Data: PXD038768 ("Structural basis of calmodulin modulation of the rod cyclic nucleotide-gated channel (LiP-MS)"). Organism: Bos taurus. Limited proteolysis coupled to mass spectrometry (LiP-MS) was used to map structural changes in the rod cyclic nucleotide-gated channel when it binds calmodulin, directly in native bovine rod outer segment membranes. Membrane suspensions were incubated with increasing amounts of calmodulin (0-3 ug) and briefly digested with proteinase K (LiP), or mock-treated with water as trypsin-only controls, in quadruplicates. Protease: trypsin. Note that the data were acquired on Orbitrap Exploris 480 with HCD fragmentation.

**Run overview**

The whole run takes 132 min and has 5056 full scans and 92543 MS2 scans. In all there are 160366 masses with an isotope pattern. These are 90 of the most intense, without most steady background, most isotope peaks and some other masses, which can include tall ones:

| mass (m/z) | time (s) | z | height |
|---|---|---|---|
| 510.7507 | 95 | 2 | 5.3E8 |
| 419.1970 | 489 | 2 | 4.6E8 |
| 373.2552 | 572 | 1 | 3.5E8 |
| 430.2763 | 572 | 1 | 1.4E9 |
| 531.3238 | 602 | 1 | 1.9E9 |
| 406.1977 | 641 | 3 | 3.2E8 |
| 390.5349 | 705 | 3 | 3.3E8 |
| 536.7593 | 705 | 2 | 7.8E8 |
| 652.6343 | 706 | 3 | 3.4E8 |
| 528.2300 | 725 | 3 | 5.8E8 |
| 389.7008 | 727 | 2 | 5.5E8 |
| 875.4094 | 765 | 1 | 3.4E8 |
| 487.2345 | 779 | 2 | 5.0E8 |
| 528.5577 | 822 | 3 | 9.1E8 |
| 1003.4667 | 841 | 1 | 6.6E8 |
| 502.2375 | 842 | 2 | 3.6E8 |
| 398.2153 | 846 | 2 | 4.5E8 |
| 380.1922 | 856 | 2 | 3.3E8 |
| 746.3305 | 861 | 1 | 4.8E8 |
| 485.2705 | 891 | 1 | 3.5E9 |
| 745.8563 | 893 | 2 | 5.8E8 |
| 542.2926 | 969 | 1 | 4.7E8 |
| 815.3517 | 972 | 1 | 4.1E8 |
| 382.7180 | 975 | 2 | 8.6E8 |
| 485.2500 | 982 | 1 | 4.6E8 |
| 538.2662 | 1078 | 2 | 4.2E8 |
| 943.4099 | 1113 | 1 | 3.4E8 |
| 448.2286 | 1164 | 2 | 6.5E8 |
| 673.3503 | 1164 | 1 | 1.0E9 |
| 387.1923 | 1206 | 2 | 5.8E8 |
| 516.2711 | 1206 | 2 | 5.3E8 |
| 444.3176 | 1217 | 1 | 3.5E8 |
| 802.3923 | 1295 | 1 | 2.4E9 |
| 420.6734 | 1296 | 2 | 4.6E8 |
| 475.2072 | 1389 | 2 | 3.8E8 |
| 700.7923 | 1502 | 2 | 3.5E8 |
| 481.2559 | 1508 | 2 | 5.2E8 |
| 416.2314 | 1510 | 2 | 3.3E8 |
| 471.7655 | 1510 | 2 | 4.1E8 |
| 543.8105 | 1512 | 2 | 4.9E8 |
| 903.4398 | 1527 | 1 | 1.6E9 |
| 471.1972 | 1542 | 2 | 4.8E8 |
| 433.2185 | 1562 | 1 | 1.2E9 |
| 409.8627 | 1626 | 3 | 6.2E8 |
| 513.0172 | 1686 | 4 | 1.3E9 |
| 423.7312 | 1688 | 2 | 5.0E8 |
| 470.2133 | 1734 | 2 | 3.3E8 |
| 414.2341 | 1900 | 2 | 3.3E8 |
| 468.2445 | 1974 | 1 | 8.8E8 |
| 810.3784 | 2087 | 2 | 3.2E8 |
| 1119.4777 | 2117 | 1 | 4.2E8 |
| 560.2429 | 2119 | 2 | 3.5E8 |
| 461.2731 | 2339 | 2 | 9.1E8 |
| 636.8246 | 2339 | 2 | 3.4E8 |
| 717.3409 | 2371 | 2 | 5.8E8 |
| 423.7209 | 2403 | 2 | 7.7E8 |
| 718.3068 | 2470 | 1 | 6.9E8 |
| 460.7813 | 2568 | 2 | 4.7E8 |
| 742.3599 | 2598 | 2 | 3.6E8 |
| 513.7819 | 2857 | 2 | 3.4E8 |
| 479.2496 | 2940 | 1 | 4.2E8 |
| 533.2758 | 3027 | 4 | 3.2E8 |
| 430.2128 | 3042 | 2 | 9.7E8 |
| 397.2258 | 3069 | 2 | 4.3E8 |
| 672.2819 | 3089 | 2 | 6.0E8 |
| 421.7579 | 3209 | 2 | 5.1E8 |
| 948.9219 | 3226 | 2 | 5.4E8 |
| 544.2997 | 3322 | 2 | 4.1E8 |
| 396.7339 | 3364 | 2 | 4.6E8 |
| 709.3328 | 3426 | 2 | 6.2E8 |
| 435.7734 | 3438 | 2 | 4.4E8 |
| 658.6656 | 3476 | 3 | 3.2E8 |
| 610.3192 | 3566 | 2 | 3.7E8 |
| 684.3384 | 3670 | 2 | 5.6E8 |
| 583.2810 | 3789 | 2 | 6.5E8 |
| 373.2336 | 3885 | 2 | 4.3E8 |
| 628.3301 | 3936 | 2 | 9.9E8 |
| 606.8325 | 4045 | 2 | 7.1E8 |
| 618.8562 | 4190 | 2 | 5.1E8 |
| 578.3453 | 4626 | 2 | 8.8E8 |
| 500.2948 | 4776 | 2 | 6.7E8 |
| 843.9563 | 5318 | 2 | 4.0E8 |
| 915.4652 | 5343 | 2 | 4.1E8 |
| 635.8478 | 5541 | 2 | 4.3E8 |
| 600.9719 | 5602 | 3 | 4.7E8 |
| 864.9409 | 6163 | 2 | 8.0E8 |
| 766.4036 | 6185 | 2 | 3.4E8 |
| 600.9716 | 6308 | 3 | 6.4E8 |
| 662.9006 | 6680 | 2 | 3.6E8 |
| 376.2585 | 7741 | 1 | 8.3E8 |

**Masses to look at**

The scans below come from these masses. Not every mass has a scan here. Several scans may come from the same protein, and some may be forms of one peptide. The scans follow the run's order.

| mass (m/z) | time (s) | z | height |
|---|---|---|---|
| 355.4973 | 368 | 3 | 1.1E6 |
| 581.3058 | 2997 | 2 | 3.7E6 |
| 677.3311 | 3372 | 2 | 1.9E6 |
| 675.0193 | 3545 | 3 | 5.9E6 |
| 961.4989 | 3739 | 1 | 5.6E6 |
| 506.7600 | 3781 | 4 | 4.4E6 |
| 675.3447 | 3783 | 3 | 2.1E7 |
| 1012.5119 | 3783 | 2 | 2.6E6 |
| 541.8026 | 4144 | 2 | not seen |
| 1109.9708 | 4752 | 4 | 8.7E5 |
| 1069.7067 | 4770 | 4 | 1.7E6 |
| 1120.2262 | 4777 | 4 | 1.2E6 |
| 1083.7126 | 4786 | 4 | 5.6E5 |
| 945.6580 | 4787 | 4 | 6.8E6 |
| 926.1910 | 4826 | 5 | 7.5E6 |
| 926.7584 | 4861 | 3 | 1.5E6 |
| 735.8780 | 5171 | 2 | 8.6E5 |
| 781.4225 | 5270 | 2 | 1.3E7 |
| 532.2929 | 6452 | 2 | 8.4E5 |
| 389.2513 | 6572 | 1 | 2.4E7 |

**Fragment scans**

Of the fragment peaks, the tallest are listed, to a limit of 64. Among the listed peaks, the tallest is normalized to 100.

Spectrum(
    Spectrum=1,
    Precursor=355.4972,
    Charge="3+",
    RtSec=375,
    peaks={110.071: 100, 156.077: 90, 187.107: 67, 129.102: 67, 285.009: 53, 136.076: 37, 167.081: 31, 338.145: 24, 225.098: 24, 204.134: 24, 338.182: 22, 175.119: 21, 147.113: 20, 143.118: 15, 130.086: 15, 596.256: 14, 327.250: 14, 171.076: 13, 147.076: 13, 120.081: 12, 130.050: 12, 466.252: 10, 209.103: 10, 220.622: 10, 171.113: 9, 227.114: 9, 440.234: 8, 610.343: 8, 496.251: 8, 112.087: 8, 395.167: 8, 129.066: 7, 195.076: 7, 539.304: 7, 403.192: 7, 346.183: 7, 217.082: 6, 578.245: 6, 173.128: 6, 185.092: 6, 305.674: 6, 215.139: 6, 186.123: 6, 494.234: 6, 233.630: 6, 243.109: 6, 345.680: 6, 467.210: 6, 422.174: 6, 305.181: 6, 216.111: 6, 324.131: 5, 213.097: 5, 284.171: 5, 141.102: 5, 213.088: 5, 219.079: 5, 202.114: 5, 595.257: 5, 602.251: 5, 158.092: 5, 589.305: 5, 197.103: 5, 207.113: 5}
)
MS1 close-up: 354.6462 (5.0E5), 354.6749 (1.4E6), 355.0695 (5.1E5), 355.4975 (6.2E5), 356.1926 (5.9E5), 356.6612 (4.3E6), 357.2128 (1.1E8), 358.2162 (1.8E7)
Assignments: imm R-NH3 112.087 | y1-H2O 129.102 | y1-NH3 130.086 | y1 147.113 | y2-H2O 186.123 | y2-NH3 187.107 | y2 204.134 | y6++ 345.680 | y7++ 403.192 | b7-H2O++ 422.174 | y5 589.305
First choice: QMDTNRDGK
Estimated confidence: very high
From: Neurocalcin-delta (NCALD, P61602)

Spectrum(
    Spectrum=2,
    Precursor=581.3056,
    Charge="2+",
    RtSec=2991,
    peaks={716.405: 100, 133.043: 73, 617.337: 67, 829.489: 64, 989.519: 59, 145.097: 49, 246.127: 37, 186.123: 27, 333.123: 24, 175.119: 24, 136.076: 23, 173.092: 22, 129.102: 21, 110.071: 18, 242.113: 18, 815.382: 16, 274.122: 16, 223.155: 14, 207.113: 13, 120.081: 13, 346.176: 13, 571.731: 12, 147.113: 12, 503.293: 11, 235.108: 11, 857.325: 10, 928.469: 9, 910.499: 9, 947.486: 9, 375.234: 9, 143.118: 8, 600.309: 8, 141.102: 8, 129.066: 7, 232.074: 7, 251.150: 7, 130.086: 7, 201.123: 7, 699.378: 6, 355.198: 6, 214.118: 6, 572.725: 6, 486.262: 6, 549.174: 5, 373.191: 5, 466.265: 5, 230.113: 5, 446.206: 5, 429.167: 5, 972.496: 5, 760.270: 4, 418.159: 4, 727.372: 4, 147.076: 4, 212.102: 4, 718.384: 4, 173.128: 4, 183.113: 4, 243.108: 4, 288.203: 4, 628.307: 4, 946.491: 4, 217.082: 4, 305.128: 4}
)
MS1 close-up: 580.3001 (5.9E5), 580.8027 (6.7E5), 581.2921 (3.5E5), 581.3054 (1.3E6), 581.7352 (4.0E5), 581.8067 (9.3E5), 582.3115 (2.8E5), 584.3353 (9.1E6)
Assignments: imm C(cam) 133.043 | a2 145.097 | b2 173.092 | internal-SL-CO 173.128 | y1 175.119 | internal-SL-H2O 183.113 | internal-VN-CO 186.123 | internal-SL 201.123 | internal-VN 214.118 | internal-AC(cam) 232.074 | internal-NQ 243.108 | internal-C(cam)L-CO 246.127 | internal-C(cam)L 274.122 | y2 288.203 | a3 305.128 | b3 333.123 | internal-C(cam)LV 373.191 | y3 375.234 | b4 446.206 | y4-NH3 486.262 | y4 503.293 | y5-NH3 600.309 | y5 617.337 | y6-NH3 699.378 | y6 716.405 | y7 829.489 | y8-NH3 972.496 | y8 989.519
First choice: TAC(cam)LVNQSLR
Estimated confidence: very high
From: Thy-1 membrane glycoprotein (THY1, F6QMY2)

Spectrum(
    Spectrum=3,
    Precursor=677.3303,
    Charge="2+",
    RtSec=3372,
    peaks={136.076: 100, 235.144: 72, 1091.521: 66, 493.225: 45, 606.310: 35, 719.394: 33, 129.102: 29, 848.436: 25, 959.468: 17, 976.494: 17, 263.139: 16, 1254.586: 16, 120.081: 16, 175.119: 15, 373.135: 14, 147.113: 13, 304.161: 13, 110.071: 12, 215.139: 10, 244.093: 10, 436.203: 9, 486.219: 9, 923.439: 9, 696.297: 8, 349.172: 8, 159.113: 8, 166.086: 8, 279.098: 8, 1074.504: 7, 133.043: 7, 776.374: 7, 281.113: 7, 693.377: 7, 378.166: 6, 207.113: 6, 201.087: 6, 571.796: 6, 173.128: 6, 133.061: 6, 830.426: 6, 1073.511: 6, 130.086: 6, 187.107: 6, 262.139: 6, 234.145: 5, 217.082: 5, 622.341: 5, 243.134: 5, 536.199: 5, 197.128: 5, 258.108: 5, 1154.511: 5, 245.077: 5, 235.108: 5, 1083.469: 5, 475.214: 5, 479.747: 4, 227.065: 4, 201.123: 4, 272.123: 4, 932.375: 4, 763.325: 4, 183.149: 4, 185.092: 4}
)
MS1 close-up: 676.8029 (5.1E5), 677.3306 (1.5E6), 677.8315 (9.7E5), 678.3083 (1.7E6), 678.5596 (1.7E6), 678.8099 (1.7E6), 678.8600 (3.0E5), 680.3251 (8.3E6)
Assignments: y1-H2O 129.102 | y1-NH3 130.086 | imm Y 136.076 | y1 147.113 | internal-EL-CO 215.139 | a2 235.144 | internal-EL 243.134 | internal-DQ 244.093 | internal-QE 258.108 | y2 262.139 | b2 263.139 | internal-YD 279.098 | y3 349.172 | internal-DQE 373.135 | b3 378.166 | y4 436.203 | y5-H2O 475.214 | y9-H2O++ 479.747 | internal-DQEL 486.219 | y5 493.225 | internal-YDQE 536.199 | y6 606.310 | y7 719.394 | y8-H2O 830.426 | y8 848.436 | y9-NH3 959.468 | y9 976.494 | y10-H2O 1073.511 | b10-H2O 1074.504 | y10 1091.521 | y11 1254.586
First choice: VYDQELLGSSDK
Estimated confidence: very high
From: MICOS complex subunit MIC13 (MICOS13, A0AAA9TCD6)

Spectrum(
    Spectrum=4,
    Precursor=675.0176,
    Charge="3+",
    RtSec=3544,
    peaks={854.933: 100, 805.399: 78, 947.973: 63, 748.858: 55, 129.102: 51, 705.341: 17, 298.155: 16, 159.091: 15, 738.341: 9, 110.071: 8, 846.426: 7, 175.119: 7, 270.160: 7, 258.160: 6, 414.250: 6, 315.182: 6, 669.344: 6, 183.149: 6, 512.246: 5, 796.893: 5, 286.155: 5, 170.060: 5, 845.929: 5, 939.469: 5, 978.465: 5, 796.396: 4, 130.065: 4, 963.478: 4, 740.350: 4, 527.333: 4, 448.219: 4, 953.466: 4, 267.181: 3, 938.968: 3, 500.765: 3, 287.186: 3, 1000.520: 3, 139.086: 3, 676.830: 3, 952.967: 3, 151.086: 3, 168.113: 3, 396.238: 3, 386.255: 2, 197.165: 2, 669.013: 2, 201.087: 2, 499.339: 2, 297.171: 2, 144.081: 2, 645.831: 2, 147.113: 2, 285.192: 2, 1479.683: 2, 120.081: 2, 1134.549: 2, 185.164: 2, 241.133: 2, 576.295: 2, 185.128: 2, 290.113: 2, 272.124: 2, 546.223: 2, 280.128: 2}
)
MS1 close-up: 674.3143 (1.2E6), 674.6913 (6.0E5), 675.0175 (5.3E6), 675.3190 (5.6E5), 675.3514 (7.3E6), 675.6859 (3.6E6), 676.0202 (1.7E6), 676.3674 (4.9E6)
Assignments: imm W 159.091 | y1 175.119 | internal-WV-CO 258.160 | internal-WV 286.155 | a2 287.186 | b2-H2O 297.171 | b2-NH3 298.155 | b2 315.182 | a3 386.255 | b3-H2O 396.238 | b3 414.250 | a4 499.339 | y4 512.246 | b4 527.333 | y10++ 576.295 | precursor-H2O+++ 669.013 | precursor-NH3+++ 669.344 | y12++ 676.830 | y13++ 705.341 | y6 738.341 | y14-NH3++ 740.350 | y14++ 748.858 | y15-H2O++ 796.396 | y15-NH3++ 796.893 | y15++ 805.399 | y16-H2O++ 845.929 | y16-NH3++ 846.426 | y16++ 854.933 | y17-H2O++ 938.968 | y17-H2O++ 13C 939.469 | y17++ 947.973 | y8-NH3 978.465 | y10-NH3 1134.549 | y14-NH3 1479.683
First choice: KWVLSGSNGVTRPEYSSR
Estimated confidence: very high
From: Thy-1 membrane glycoprotein (THY1, F6QMY2)

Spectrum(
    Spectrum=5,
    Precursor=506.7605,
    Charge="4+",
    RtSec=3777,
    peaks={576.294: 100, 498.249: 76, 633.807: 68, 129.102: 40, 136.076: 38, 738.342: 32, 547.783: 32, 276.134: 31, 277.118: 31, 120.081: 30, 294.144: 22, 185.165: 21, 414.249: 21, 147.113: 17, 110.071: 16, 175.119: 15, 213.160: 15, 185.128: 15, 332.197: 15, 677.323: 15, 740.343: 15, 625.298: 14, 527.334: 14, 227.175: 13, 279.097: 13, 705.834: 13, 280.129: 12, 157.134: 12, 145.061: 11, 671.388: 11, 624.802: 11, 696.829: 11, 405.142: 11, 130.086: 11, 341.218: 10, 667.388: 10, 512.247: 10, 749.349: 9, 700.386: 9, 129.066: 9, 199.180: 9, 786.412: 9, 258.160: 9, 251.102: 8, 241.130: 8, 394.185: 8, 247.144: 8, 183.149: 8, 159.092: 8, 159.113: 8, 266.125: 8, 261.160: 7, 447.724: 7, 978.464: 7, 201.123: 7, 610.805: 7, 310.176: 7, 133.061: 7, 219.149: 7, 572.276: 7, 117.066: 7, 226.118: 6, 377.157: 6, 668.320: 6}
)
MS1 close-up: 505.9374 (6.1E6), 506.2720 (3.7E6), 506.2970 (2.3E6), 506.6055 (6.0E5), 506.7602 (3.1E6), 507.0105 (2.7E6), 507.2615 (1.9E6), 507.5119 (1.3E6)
Against scan 4, this peptide measures about 0.98 Da heavier. Recurring here: scan 4's b3, b4, y1, y4, y6 and y10++. Shifted by that mass, divided by the ion's charge: scan 4's y12++ to 677.323, y13++ to 705.834, y14++ to 749.349.
Assignments: internal-SG-CO 117.066 | imm Y 136.076 | internal-SG 145.061 | imm W 159.092 | y1 175.119 | internal-VL-CO 185.165 | internal-LS 201.123 | internal-VL 213.160 | internal-YS 251.102 | b3 414.249 | y7++ 447.724 | y8++ 498.249 | y4 512.247 | b4 527.334 | y9++ 547.783 | y10++ 576.294 | y11-H2O++ 624.802 | y11-NH3++ 625.298 | y11++ 633.807 | y12-H2O++ 668.320 | b6 671.388 | y12++ 677.323 | y13-H2O++ 696.829 | y13++ 705.834 | y6 738.342 | y14-H2O++ 740.343 | y14++ 749.349 | y8-NH3 978.464
First choice: KWVLSGSN(deam)GVTRPEYSSR
Estimated confidence: very high
From: Thy-1 membrane glycoprotein (THY1, F6QMY2)

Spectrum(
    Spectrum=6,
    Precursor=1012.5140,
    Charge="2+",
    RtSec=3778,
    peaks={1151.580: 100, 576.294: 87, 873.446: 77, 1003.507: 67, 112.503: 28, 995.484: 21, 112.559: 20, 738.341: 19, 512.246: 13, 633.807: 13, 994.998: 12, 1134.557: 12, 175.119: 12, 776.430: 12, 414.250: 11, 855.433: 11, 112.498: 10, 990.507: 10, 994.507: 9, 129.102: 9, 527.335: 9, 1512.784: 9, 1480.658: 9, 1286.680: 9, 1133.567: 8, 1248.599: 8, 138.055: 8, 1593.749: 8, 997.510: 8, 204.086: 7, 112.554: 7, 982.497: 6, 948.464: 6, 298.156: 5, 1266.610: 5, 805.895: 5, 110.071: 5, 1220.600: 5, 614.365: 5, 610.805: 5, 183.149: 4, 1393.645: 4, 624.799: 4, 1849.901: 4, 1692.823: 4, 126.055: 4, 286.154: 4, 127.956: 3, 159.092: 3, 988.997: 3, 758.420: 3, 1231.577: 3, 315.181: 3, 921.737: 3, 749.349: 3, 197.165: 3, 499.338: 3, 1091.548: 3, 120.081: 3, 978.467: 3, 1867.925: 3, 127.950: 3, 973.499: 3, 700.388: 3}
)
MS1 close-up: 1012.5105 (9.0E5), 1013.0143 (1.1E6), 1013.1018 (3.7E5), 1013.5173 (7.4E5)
Same neutral mass as scan 5, in a different charge state and at about the same time. Recurring here: that scan's b3, b4, y1, y4, y6, y10++, y11++ and y14++.
Assignments: imm W 159.092 | y1 175.119 | internal-WV 286.154 | b2-NH3 298.156 | b2 315.181 | b3 414.250 | a4 499.338 | y4 512.246 | b4 527.335 | y10++ 576.294 | b5 614.365 | y11-H2O++ 624.799 | y11++ 633.807 | y6 738.341 | y14++ 749.349 | b7 758.420 | y15++ 805.895 | y16++ 855.433 | b8 873.446 | y17++ 948.464 | y8-NH3 978.467 | y8 995.484 | precursor-H2O++ 1003.507 | y10-H2O 1133.567 | y10-NH3 1134.557 | y10 1151.580 | y11-H2O 1248.599 | y11 1266.610 | b12 1286.680 | y13-NH3 1393.645 | y14-NH3 1480.658 | b14 1512.784 | y15-NH3 1593.749 | y16-NH3 1692.823 | b17 1849.901
First choice: KWVLSGSN(deam)GVTRPEYSSR
Estimated confidence: very high
From: Thy-1 membrane glycoprotein (THY1, F6QMY2)

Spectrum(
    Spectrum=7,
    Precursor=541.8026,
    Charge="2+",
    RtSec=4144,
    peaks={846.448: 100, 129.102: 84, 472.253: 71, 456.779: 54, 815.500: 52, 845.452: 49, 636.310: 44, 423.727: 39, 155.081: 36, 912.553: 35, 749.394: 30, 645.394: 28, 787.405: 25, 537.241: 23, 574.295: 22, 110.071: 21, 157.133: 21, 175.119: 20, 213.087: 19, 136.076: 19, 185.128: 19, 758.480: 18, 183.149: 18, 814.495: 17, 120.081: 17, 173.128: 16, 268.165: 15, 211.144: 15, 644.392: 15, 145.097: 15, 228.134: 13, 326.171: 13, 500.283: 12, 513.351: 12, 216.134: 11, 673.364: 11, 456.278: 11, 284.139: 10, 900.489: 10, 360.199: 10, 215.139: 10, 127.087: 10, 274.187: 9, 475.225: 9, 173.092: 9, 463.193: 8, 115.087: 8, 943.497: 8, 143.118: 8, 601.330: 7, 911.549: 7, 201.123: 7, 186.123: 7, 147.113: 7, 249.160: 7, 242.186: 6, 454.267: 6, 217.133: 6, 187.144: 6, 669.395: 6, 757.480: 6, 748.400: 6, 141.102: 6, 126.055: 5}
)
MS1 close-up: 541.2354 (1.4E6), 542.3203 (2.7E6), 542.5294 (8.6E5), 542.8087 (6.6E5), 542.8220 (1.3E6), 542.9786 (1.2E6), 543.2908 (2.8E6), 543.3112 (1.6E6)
Assignments: -
First choice: no reliable match

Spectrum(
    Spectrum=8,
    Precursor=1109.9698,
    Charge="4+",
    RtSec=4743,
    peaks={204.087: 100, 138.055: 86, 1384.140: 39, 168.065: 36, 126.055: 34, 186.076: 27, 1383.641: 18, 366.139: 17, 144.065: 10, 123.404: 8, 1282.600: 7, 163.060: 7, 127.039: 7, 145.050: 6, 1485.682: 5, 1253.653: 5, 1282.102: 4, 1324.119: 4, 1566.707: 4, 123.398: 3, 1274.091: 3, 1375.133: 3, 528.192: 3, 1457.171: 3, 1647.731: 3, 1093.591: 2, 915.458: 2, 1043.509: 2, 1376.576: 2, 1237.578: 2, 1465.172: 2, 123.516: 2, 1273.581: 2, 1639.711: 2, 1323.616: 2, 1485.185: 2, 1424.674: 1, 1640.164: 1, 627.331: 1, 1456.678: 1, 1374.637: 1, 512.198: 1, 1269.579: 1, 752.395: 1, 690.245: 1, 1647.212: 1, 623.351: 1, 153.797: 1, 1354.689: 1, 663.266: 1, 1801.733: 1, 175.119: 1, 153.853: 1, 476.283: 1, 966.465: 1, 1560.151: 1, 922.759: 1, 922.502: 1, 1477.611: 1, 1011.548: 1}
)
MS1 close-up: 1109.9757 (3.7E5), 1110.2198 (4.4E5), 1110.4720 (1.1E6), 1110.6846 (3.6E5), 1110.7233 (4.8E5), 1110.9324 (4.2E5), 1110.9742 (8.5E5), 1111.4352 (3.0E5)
Assignments: HexNAc fragment 138.055 | HexNAc fragment 144.065 | HexNAc-2H2O 168.065 | y1 175.119 | HexNAc-H2O 186.076 | HexNAc 204.087 | HexHexNAc 366.139 | y4 476.283 | HexHexNAcFuc 512.198 | Hex2HexNAc 528.192 | y5 623.351 | y10++ 627.331 | b5 663.266 | y6 752.395 | y7 915.458 | Y1+++ 922.759 | y8 1043.509 | y10 1253.653 | Y0++ 1282.102 | Y0++ 13C 1282.600 | y11 1354.689 | Y1++ 1383.641 | Y1++ 13C 1384.140 | Y1+Fuc++ 1456.678 | Y1+Fuc++ 13C 1457.171 | Y2++ 1485.185 | Y2++ 13C 1485.682
First choice: LDC(cam)HHENTTTTPIQYEFSLTR plus an N-glycan near 1874 Da; its composition is open
Estimated confidence: high
From: Thy-1 membrane glycoprotein (THY1, F6QMY2)

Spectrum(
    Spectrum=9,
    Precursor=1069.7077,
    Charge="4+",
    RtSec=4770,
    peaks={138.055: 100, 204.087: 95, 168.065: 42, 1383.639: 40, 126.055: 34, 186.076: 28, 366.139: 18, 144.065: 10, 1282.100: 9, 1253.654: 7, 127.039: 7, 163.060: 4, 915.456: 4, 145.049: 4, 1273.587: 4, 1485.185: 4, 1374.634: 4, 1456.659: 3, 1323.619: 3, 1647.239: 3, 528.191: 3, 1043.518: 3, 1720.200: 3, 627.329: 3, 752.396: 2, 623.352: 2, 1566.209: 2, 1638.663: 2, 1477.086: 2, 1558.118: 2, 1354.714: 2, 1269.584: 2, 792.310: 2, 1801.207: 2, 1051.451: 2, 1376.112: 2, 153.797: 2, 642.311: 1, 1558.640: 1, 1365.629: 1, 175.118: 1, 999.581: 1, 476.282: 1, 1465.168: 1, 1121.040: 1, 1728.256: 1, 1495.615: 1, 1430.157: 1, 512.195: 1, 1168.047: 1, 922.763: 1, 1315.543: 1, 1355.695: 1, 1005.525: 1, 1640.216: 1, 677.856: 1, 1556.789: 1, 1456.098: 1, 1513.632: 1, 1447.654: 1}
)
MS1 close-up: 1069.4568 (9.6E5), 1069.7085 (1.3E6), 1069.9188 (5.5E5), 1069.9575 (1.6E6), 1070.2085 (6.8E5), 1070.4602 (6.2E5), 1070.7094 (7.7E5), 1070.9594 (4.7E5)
Assignments: HexNAc fragment 138.055 | HexNAc fragment 144.065 | HexNAc-2H2O 168.065 | y1 175.118 | HexNAc-H2O 186.076 | HexNAc 204.087 | HexHexNAc 366.139 | y4 476.282 | HexHexNAcFuc 512.195 | Hex2HexNAc 528.191 | y5 623.352 | y10++ 627.329 | y11++ 677.856 | y6 752.396 | b6 792.310 | y7 915.456 | Y1+++ 922.763 | y8 1043.518 | y19++ 1168.047 | y10 1253.654 | Y0++ 1282.100 | y11 1354.714 | Y1++ 1383.639 | Y1+Fuc++ 1456.659 | Y2++ 1485.185 | y13 1556.789 | Y3++ 1566.209 | Y4++ 1647.239 | Y5++ 1728.256
First choice: LDC(cam)HHENTTTTPIQYEFSLTR with an N-glycan of about 1712 Da, composition not settled, taking the precursor as the M+1 isotope peak
Estimated confidence: high
From: Thy-1 membrane glycoprotein (THY1, F6QMY2)

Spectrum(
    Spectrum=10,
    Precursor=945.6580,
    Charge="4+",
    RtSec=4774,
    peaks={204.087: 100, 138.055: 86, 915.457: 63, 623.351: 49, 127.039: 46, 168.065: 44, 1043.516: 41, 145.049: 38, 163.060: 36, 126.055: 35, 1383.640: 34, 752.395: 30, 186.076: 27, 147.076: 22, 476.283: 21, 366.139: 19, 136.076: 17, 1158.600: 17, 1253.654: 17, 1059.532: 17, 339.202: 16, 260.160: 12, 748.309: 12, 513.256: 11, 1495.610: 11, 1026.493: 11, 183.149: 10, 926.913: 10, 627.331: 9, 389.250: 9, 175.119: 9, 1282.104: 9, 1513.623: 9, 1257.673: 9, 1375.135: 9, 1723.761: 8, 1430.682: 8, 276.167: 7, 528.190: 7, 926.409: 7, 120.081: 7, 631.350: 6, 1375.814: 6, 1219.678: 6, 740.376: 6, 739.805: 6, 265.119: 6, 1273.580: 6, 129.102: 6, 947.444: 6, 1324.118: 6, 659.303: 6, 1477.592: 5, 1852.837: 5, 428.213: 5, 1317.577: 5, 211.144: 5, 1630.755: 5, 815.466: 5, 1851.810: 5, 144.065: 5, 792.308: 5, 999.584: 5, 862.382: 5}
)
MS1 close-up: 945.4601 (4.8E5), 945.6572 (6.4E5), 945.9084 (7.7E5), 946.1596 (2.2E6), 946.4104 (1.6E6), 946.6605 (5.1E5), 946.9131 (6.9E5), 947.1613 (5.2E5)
Assignments: imm F 120.081 | imm Y 136.076 | HexNAc fragment 138.055 | HexNAc fragment 144.065 | HexNAc-2H2O 168.065 | y1 175.119 | internal-PI-CO 183.149 | HexNAc-H2O 186.076 | HexNAc 204.087 | internal-PI 211.144 | y2 276.167 | internal-PIQ 339.202 | HexHexNAc 366.139 | y3 389.250 | y4 476.283 | y8-H2O++ 513.256 | Hex2HexNAc 528.190 | y5 623.351 | y10++ 627.331 | y6 752.395 | b6 792.308 | y7 915.457 | y8-NH3 1026.493 | y8 1043.516 | y10 1253.654 | Y0++ 1282.104 | Y1++ 1383.640
First choice: LDC(cam)HHEN(HexNAc2Hex5)TTTTPIQYEFSLTR
Estimated confidence: high
From: Thy-1 membrane glycoprotein (THY1, F6QMY2)

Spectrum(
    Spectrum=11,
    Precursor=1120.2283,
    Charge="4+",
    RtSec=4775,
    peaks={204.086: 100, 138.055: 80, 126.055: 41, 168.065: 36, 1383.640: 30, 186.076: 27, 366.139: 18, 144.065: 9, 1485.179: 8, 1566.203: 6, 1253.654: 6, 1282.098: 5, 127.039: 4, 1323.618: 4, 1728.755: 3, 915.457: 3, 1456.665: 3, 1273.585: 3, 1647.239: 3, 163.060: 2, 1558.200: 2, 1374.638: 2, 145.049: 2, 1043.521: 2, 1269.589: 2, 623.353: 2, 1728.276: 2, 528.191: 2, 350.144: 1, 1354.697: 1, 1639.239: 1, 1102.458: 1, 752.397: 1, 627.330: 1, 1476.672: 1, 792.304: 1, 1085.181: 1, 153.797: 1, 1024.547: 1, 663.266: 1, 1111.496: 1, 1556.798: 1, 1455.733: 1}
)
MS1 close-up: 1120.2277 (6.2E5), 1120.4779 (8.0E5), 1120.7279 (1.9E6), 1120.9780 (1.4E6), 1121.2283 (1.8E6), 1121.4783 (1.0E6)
Assignments: HexNAc fragment 138.055 | HexNAc fragment 144.065 | HexNAc-2H2O 168.065 | HexNAc-H2O 186.076 | HexNAc 204.086 | HexHexNAc 366.139 | Hex2HexNAc 528.191 | y5 623.353 | y10++ 627.330 | b5 663.266 | y6 752.397 | b6 792.304 | y7 915.457 | y8 1043.521 | y10 1253.654 | Y0++ 1282.098 | y11 1354.697 | Y1++ 1383.640 | y12 1455.733 | Y1+Fuc++ 1456.665 | Y2++ 1485.179 | y13 1556.798 | Y2+Fuc++ 1558.200 | Y3++ 1566.203 | Y4++ 1647.239 | Y5++ 1728.276
First choice: LDC(cam)HHENTTTTPIQYEFSLTR plus an N-glycan near 1915 Da; its composition is open
Estimated confidence: high
From: Thy-1 membrane glycoprotein (THY1, F6QMY2)

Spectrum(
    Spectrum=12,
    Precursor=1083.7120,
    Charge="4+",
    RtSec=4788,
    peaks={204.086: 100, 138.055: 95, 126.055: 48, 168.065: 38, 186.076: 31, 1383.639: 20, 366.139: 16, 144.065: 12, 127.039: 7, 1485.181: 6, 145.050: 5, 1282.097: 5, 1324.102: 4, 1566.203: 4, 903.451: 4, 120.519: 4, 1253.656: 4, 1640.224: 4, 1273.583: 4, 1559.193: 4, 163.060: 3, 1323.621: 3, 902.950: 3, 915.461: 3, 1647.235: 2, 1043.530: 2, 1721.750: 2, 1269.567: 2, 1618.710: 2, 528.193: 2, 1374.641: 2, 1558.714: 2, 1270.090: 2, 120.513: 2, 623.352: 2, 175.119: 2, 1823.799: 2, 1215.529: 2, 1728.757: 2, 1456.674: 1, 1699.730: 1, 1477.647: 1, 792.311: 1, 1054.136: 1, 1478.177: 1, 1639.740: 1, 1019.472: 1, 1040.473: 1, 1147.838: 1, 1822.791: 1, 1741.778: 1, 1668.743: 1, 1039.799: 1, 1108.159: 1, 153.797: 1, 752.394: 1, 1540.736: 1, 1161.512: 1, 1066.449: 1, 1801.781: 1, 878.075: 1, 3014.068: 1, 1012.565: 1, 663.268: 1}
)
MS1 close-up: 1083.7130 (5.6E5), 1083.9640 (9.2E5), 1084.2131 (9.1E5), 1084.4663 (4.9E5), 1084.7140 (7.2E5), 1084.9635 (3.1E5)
Assignments: HexNAc fragment 138.055 | HexNAc fragment 144.065 | HexNAc-2H2O 168.065 | y1 175.119 | HexNAc-H2O 186.076 | HexNAc 204.086 | HexHexNAc 366.139 | Hex2HexNAc 528.193 | y5 623.352 | b5 663.268 | y6 752.394 | b6 792.311 | y7 915.461 | y10 1253.656 | Y0++ 1282.097 | Y1++ 1383.639 | Y1+Fuc++ 1456.674 | Y2++ 1485.181 | Y3++ 1566.203 | Y4++ 1647.235
First choice: LDC(cam)HHEN(HexNAc4Hex5Fuc1)TTTTPIQYEFSLTR
Estimated confidence: high
From: Thy-1 membrane glycoprotein (THY1, F6QMY2)

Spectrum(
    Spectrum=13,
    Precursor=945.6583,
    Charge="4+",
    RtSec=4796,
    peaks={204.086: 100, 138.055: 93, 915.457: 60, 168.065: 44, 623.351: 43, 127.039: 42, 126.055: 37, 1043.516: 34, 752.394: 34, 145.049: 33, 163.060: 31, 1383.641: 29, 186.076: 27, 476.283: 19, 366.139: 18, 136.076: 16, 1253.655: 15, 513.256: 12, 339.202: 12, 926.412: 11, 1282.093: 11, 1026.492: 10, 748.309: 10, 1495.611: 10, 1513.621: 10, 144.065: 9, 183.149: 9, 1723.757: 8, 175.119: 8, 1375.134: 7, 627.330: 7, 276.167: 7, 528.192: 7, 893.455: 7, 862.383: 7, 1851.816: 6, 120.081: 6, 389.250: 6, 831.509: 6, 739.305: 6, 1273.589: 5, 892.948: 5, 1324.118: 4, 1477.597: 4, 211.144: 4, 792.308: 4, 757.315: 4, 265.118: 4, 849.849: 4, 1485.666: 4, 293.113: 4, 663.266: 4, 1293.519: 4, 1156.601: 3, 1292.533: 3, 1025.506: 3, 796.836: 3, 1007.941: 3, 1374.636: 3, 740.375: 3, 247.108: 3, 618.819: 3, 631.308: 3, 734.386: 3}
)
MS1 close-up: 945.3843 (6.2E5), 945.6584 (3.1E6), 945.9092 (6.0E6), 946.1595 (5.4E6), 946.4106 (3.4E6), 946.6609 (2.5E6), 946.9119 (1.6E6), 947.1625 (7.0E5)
Assignments: imm F 120.081 | imm Y 136.076 | HexNAc fragment 138.055 | HexNAc fragment 144.065 | HexNAc-2H2O 168.065 | y1 175.119 | internal-PI-CO 183.149 | HexNAc-H2O 186.076 | HexNAc 204.086 | internal-PI 211.144 | internal-YE-CO 265.118 | y2 276.167 | internal-YE 293.113 | internal-PIQ 339.202 | HexHexNAc 366.139 | y3 389.250 | y4 476.283 | y8-H2O++ 513.256 | Hex2HexNAc 528.192 | y10-NH3++ 618.819 | y5 623.351 | y10++ 627.330 | internal-PIQYE 631.308 | b5 663.266 | y6-H2O 734.386 | y6 752.394 | b6 792.308 | y7 915.457 | y8-H2O 1025.506 | y8-NH3 1026.492 | y8 1043.516 | y9 1156.601 | y10 1253.655 | Y0++ 1282.093 | b11-H2O 1292.533 | b11-NH3 1293.519 | Y1++ 1383.641
First choice: LDC(cam)HHEN(HexNAc2Hex5)TTTTPIQYEFSLTR
Estimated confidence: high
From: Thy-1 membrane glycoprotein (THY1, F6QMY2)

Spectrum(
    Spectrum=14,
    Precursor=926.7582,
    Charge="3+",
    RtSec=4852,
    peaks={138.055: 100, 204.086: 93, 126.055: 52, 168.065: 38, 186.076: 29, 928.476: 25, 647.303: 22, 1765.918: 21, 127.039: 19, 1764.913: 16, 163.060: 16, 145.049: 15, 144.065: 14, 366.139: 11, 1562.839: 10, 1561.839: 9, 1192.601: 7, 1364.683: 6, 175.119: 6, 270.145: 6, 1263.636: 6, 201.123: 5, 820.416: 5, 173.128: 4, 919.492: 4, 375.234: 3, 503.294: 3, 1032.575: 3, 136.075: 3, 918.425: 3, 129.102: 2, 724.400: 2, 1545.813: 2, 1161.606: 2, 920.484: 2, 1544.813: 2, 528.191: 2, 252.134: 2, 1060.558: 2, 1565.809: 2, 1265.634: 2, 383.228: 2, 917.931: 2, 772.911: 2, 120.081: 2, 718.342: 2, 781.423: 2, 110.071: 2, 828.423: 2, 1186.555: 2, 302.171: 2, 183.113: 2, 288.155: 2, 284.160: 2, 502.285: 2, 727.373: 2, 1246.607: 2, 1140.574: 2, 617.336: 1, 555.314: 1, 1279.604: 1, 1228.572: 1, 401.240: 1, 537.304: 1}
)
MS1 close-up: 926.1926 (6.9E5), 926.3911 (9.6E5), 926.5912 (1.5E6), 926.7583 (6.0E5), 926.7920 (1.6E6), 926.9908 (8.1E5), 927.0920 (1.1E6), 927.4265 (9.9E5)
Assignments: HexNAc fragment 138.055 | HexNAc fragment 144.065 | HexNAc-2H2O 168.065 | a2 173.128 | y1 175.119 | b2-H2O 183.113 | HexNAc-H2O 186.076 | b2 201.123 | HexNAc 204.086 | b3-H2O 270.145 | internal-TSL-H2O 284.160 | b3 288.155 | internal-TSL 302.171 | HexHexNAc 366.139 | y3 375.234 | b4-H2O 383.228 | b4 401.240 | b5 502.285 | y4 503.294 | Hex2HexNAc 528.191 | b6-H2O 555.314 | y5 617.336 | Y0++ 781.423 | b8-H2O 828.423 | y9 1060.558 | y10 1161.606 | Y0 1561.839 | Y0 13C 1562.839 | Y1 1764.913 | Y1 13C 1765.918
First choice: VTSLTAC(cam)LVN(HexNAc2Hex5)QSLR
Estimated confidence: high
From: Thy-1 membrane glycoprotein (THY1, F6QMY2)

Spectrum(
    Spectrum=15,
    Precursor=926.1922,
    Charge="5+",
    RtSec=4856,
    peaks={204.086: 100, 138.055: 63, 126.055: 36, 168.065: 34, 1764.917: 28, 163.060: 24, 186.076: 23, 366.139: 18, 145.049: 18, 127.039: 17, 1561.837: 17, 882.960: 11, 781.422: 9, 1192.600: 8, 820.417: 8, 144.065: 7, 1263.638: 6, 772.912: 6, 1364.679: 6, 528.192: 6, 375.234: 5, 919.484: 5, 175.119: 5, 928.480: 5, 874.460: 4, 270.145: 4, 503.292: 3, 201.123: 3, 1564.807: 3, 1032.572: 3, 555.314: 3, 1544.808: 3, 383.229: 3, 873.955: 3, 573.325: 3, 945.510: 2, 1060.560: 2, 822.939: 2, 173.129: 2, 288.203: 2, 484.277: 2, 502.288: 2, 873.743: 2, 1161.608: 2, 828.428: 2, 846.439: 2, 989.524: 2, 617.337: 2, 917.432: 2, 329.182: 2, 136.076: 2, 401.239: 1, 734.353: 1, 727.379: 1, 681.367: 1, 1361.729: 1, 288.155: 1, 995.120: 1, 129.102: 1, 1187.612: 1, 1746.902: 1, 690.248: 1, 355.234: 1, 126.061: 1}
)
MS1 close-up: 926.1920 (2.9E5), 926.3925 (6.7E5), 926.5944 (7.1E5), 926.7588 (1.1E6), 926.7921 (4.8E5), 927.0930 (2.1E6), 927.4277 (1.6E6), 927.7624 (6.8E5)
Assignments: HexNAc fragment 138.055 | HexNAc fragment 144.065 | HexNAc-2H2O 168.065 | a2 173.129 | y1 175.119 | HexNAc-H2O 186.076 | b2 201.123 | HexNAc 204.086 | b3-H2O 270.145 | b3 288.155 | y2 288.203 | internal-QSL 329.182 | HexHexNAc 366.139 | y3 375.234 | b4-H2O 383.229 | b4 401.239 | b5-H2O 484.277 | b5 502.288 | y4 503.292 | Hex2HexNAc 528.192 | b6-H2O 555.314 | b6 573.325 | y5 617.337 | y12++ 681.367 | Y0++ 781.422 | b8-H2O 828.428 | b8 846.439 | Y1++ 882.960 | b9 945.510 | y8 989.524 | y9 1060.560 | y10 1161.608 | b11 1187.612 | y12 1361.729 | Y0 1561.837 | Y1 1764.917
First choice: VTSLTAC(cam)LVNQSLR, glycosylated (about 3065 Da of glycan, composition uncertain)
Estimated confidence: high
From: Thy-1 membrane glycoprotein (THY1, F6QMY2)

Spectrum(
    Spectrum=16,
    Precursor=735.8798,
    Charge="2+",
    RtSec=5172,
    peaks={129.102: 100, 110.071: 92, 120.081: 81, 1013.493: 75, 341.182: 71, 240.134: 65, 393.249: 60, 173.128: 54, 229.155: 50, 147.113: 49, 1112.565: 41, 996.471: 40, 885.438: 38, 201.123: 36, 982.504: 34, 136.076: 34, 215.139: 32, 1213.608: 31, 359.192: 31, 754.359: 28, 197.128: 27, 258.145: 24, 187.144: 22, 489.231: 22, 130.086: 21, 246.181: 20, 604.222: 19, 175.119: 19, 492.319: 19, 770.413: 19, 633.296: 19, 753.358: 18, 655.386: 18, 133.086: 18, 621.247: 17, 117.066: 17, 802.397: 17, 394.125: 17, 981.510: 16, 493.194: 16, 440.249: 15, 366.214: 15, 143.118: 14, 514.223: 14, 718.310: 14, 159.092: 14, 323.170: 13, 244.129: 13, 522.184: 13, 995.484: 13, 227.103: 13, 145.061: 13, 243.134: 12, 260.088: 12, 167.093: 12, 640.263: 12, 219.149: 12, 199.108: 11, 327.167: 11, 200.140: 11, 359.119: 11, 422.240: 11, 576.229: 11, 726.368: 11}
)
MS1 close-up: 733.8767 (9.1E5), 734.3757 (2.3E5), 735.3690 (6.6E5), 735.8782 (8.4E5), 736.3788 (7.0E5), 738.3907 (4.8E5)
Assignments: a2 117.066 | imm F 120.081 | y1-H2O 129.102 | y1-NH3 130.086 | imm Y 136.076 | b2 145.061 | y1 147.113 | internal-SL-CO 173.128 | internal-LT-CO 187.144 | internal-LT-H2O 197.128 | internal-SL 201.123 | internal-LT 215.139 | y2-NH3 229.155 | b3-H2O 240.134 | y2 246.181 | b3 258.145 | b4-H2O 341.182 | internal-QDD 359.119 | b4 359.192 | y3 393.249 | internal-DDY 394.125 | b5-H2O 440.249 | y4 492.319 | internal-DDYV 493.194 | internal-QDDY 522.184 | y5 655.386 | y6 770.413 | y7 885.438 | y8-H2O 995.484 | y8-NH3 996.471 | y8 1013.493 | y9 1112.565 | y10 1213.608
First choice: GSLTVQDDYVFVK
Estimated confidence: moderate

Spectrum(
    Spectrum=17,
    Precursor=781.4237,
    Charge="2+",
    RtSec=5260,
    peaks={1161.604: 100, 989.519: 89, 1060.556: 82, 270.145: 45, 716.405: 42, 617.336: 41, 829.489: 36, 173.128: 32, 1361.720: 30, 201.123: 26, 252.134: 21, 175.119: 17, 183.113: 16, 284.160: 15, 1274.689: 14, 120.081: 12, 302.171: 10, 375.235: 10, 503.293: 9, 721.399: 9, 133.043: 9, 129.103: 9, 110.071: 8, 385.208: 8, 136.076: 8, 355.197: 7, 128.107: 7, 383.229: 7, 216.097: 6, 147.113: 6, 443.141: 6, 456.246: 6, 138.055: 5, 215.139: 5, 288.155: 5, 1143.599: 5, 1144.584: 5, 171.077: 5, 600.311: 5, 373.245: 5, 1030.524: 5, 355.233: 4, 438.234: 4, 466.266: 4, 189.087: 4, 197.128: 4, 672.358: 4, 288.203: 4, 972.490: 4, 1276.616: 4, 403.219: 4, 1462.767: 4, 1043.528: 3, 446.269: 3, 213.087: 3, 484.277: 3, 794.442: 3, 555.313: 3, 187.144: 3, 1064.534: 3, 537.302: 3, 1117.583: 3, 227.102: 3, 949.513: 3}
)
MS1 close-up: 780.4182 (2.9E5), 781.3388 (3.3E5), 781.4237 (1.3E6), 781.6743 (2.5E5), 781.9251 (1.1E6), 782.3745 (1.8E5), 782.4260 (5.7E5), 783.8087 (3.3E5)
Compared with scan 2, this peptide measures about 400.24 Da heavier. The peaks in common include scan 2's y1, y2, y3, y4, y5, y6, y7 and y8.
Assignments: imm C(cam) 133.043 | internal-TS-H2O 171.077 | a2 173.128 | y1 175.119 | b2-H2O 183.113 | internal-LT-CO 187.144 | internal-TS 189.087 | internal-LT-H2O 197.128 | b2 201.123 | internal-LT 215.139 | internal-QS 216.097 | b3-H2O 270.145 | internal-TSL-H2O 284.160 | b3 288.155 | y2 288.203 | internal-TSL 302.171 | y3 375.235 | b4-H2O 383.229 | internal-TSLT 403.219 | b5-H2O 484.277 | y4 503.293 | b6-H2O 555.313 | y5-NH3 600.311 | y5 617.336 | y12-H2O++ 672.358 | y6 716.405 | y7 829.489 | y8-NH3 972.490 | y8 989.519 | y9-NH3 1043.528 | y9 1060.556 | y10-H2O 1143.599 | y10-NH3 1144.584 | y10 1161.604 | y11 1274.689 | y12 1361.720 | y13 1462.767
First choice: VTSLTAC(cam)LVNQSLR
Estimated confidence: very high
From: Thy-1 membrane glycoprotein (THY1, F6QMY2)

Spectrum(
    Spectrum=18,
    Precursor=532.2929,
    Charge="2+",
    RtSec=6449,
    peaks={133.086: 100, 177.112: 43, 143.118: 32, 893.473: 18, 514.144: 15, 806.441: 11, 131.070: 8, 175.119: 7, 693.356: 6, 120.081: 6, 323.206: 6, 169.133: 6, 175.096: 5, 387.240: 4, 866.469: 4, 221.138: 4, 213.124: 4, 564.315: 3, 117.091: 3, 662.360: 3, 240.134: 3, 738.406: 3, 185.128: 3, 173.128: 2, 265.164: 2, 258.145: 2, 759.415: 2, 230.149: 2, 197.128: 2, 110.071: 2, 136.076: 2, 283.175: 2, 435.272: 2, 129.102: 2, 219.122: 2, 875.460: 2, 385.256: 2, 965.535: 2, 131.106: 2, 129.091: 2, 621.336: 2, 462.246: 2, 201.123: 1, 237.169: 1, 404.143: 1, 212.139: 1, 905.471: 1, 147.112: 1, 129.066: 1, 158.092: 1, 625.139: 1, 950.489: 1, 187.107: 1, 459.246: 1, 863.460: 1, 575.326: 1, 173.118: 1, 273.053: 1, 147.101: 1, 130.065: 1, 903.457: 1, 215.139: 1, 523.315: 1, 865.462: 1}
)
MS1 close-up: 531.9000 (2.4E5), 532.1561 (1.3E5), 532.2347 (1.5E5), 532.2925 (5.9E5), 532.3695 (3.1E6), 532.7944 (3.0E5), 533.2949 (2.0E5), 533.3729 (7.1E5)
Assignments: imm F 120.081 | a1 143.118 | y1-NH3 158.092 | y1 175.119 | a2 230.149 | b2-H2O 240.134 | b2 258.145 | y3 435.272 | y4 564.315 | y5 693.356 | y6 806.441 | y7-H2O 875.460 | y7 893.473
First choice: (cam)-LSLEEFIR
Estimated confidence: low
From: Neurocalcin-delta (NCALD, P61602) (or a close relative), if the peptide is right

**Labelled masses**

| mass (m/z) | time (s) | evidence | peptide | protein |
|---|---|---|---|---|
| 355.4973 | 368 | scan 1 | QMDTNRDGK | NCALD |
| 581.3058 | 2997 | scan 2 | TAC(cam)LVNQSLR | THY1 |
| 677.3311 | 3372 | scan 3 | VYDQELLGSSDK | MICOS13 |
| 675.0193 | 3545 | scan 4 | KWVLSGSNGVTRPEYSSR | THY1 |
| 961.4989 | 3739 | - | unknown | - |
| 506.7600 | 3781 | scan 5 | KWVLSGSN(deam)GVTRPEYSSR | THY1 |
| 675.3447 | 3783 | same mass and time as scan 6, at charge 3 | KWVLSGSN(deam)GVTRPEYSSR | THY1 |
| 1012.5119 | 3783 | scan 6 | KWVLSGSN(deam)GVTRPEYSSR | THY1 |
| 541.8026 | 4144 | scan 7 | unknown | - |
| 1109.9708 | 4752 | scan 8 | LDC(cam)HHENTTTTPIQYEFSLTR, glycosylated (about 1874 Da of glycan, composition uncertain) | THY1 |
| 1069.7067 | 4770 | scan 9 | LDC(cam)HHENTTTTPIQYEFSLTR, glycosylated (about 1712 Da of glycan, composition uncertain), taking the precursor as the M+1 isotope peak | THY1 |
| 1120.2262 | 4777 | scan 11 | LDC(cam)HHENTTTTPIQYEFSLTR with an N-glycan of about 1915 Da, composition not settled | THY1 |
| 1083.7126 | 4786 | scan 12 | LDC(cam)HHEN(HexNAc4Hex5Fuc1)TTTTPIQYEFSLTR | THY1 |
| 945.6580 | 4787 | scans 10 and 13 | LDC(cam)HHEN(HexNAc2Hex5)TTTTPIQYEFSLTR | THY1 |
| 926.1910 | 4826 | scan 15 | VTSLTAC(cam)LVNQSLR with an N-glycan of about 3065 Da, composition not settled | THY1 |
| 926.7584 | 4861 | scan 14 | VTSLTAC(cam)LVN(HexNAc2Hex5)QSLR | THY1 |
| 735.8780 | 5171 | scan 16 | GSLTVQDDYVFVK (uncertain) | - |
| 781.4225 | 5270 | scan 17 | VTSLTAC(cam)LVNQSLR | THY1 |
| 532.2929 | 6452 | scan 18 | (cam)-LSLEEFIR (only a guess) | NCALD (or a close relative), if the peptide is right |
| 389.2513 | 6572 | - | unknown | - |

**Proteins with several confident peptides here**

- Scans 2, 4, 5, 6, 8, 9, 10, 11, 12, 13, 14, 15 and 17: 4 peptides of Thy-1 membrane glycoprotein (THY1, F6QMY2). These scans cover residues 65-99 and 103-120 of its 204 residues.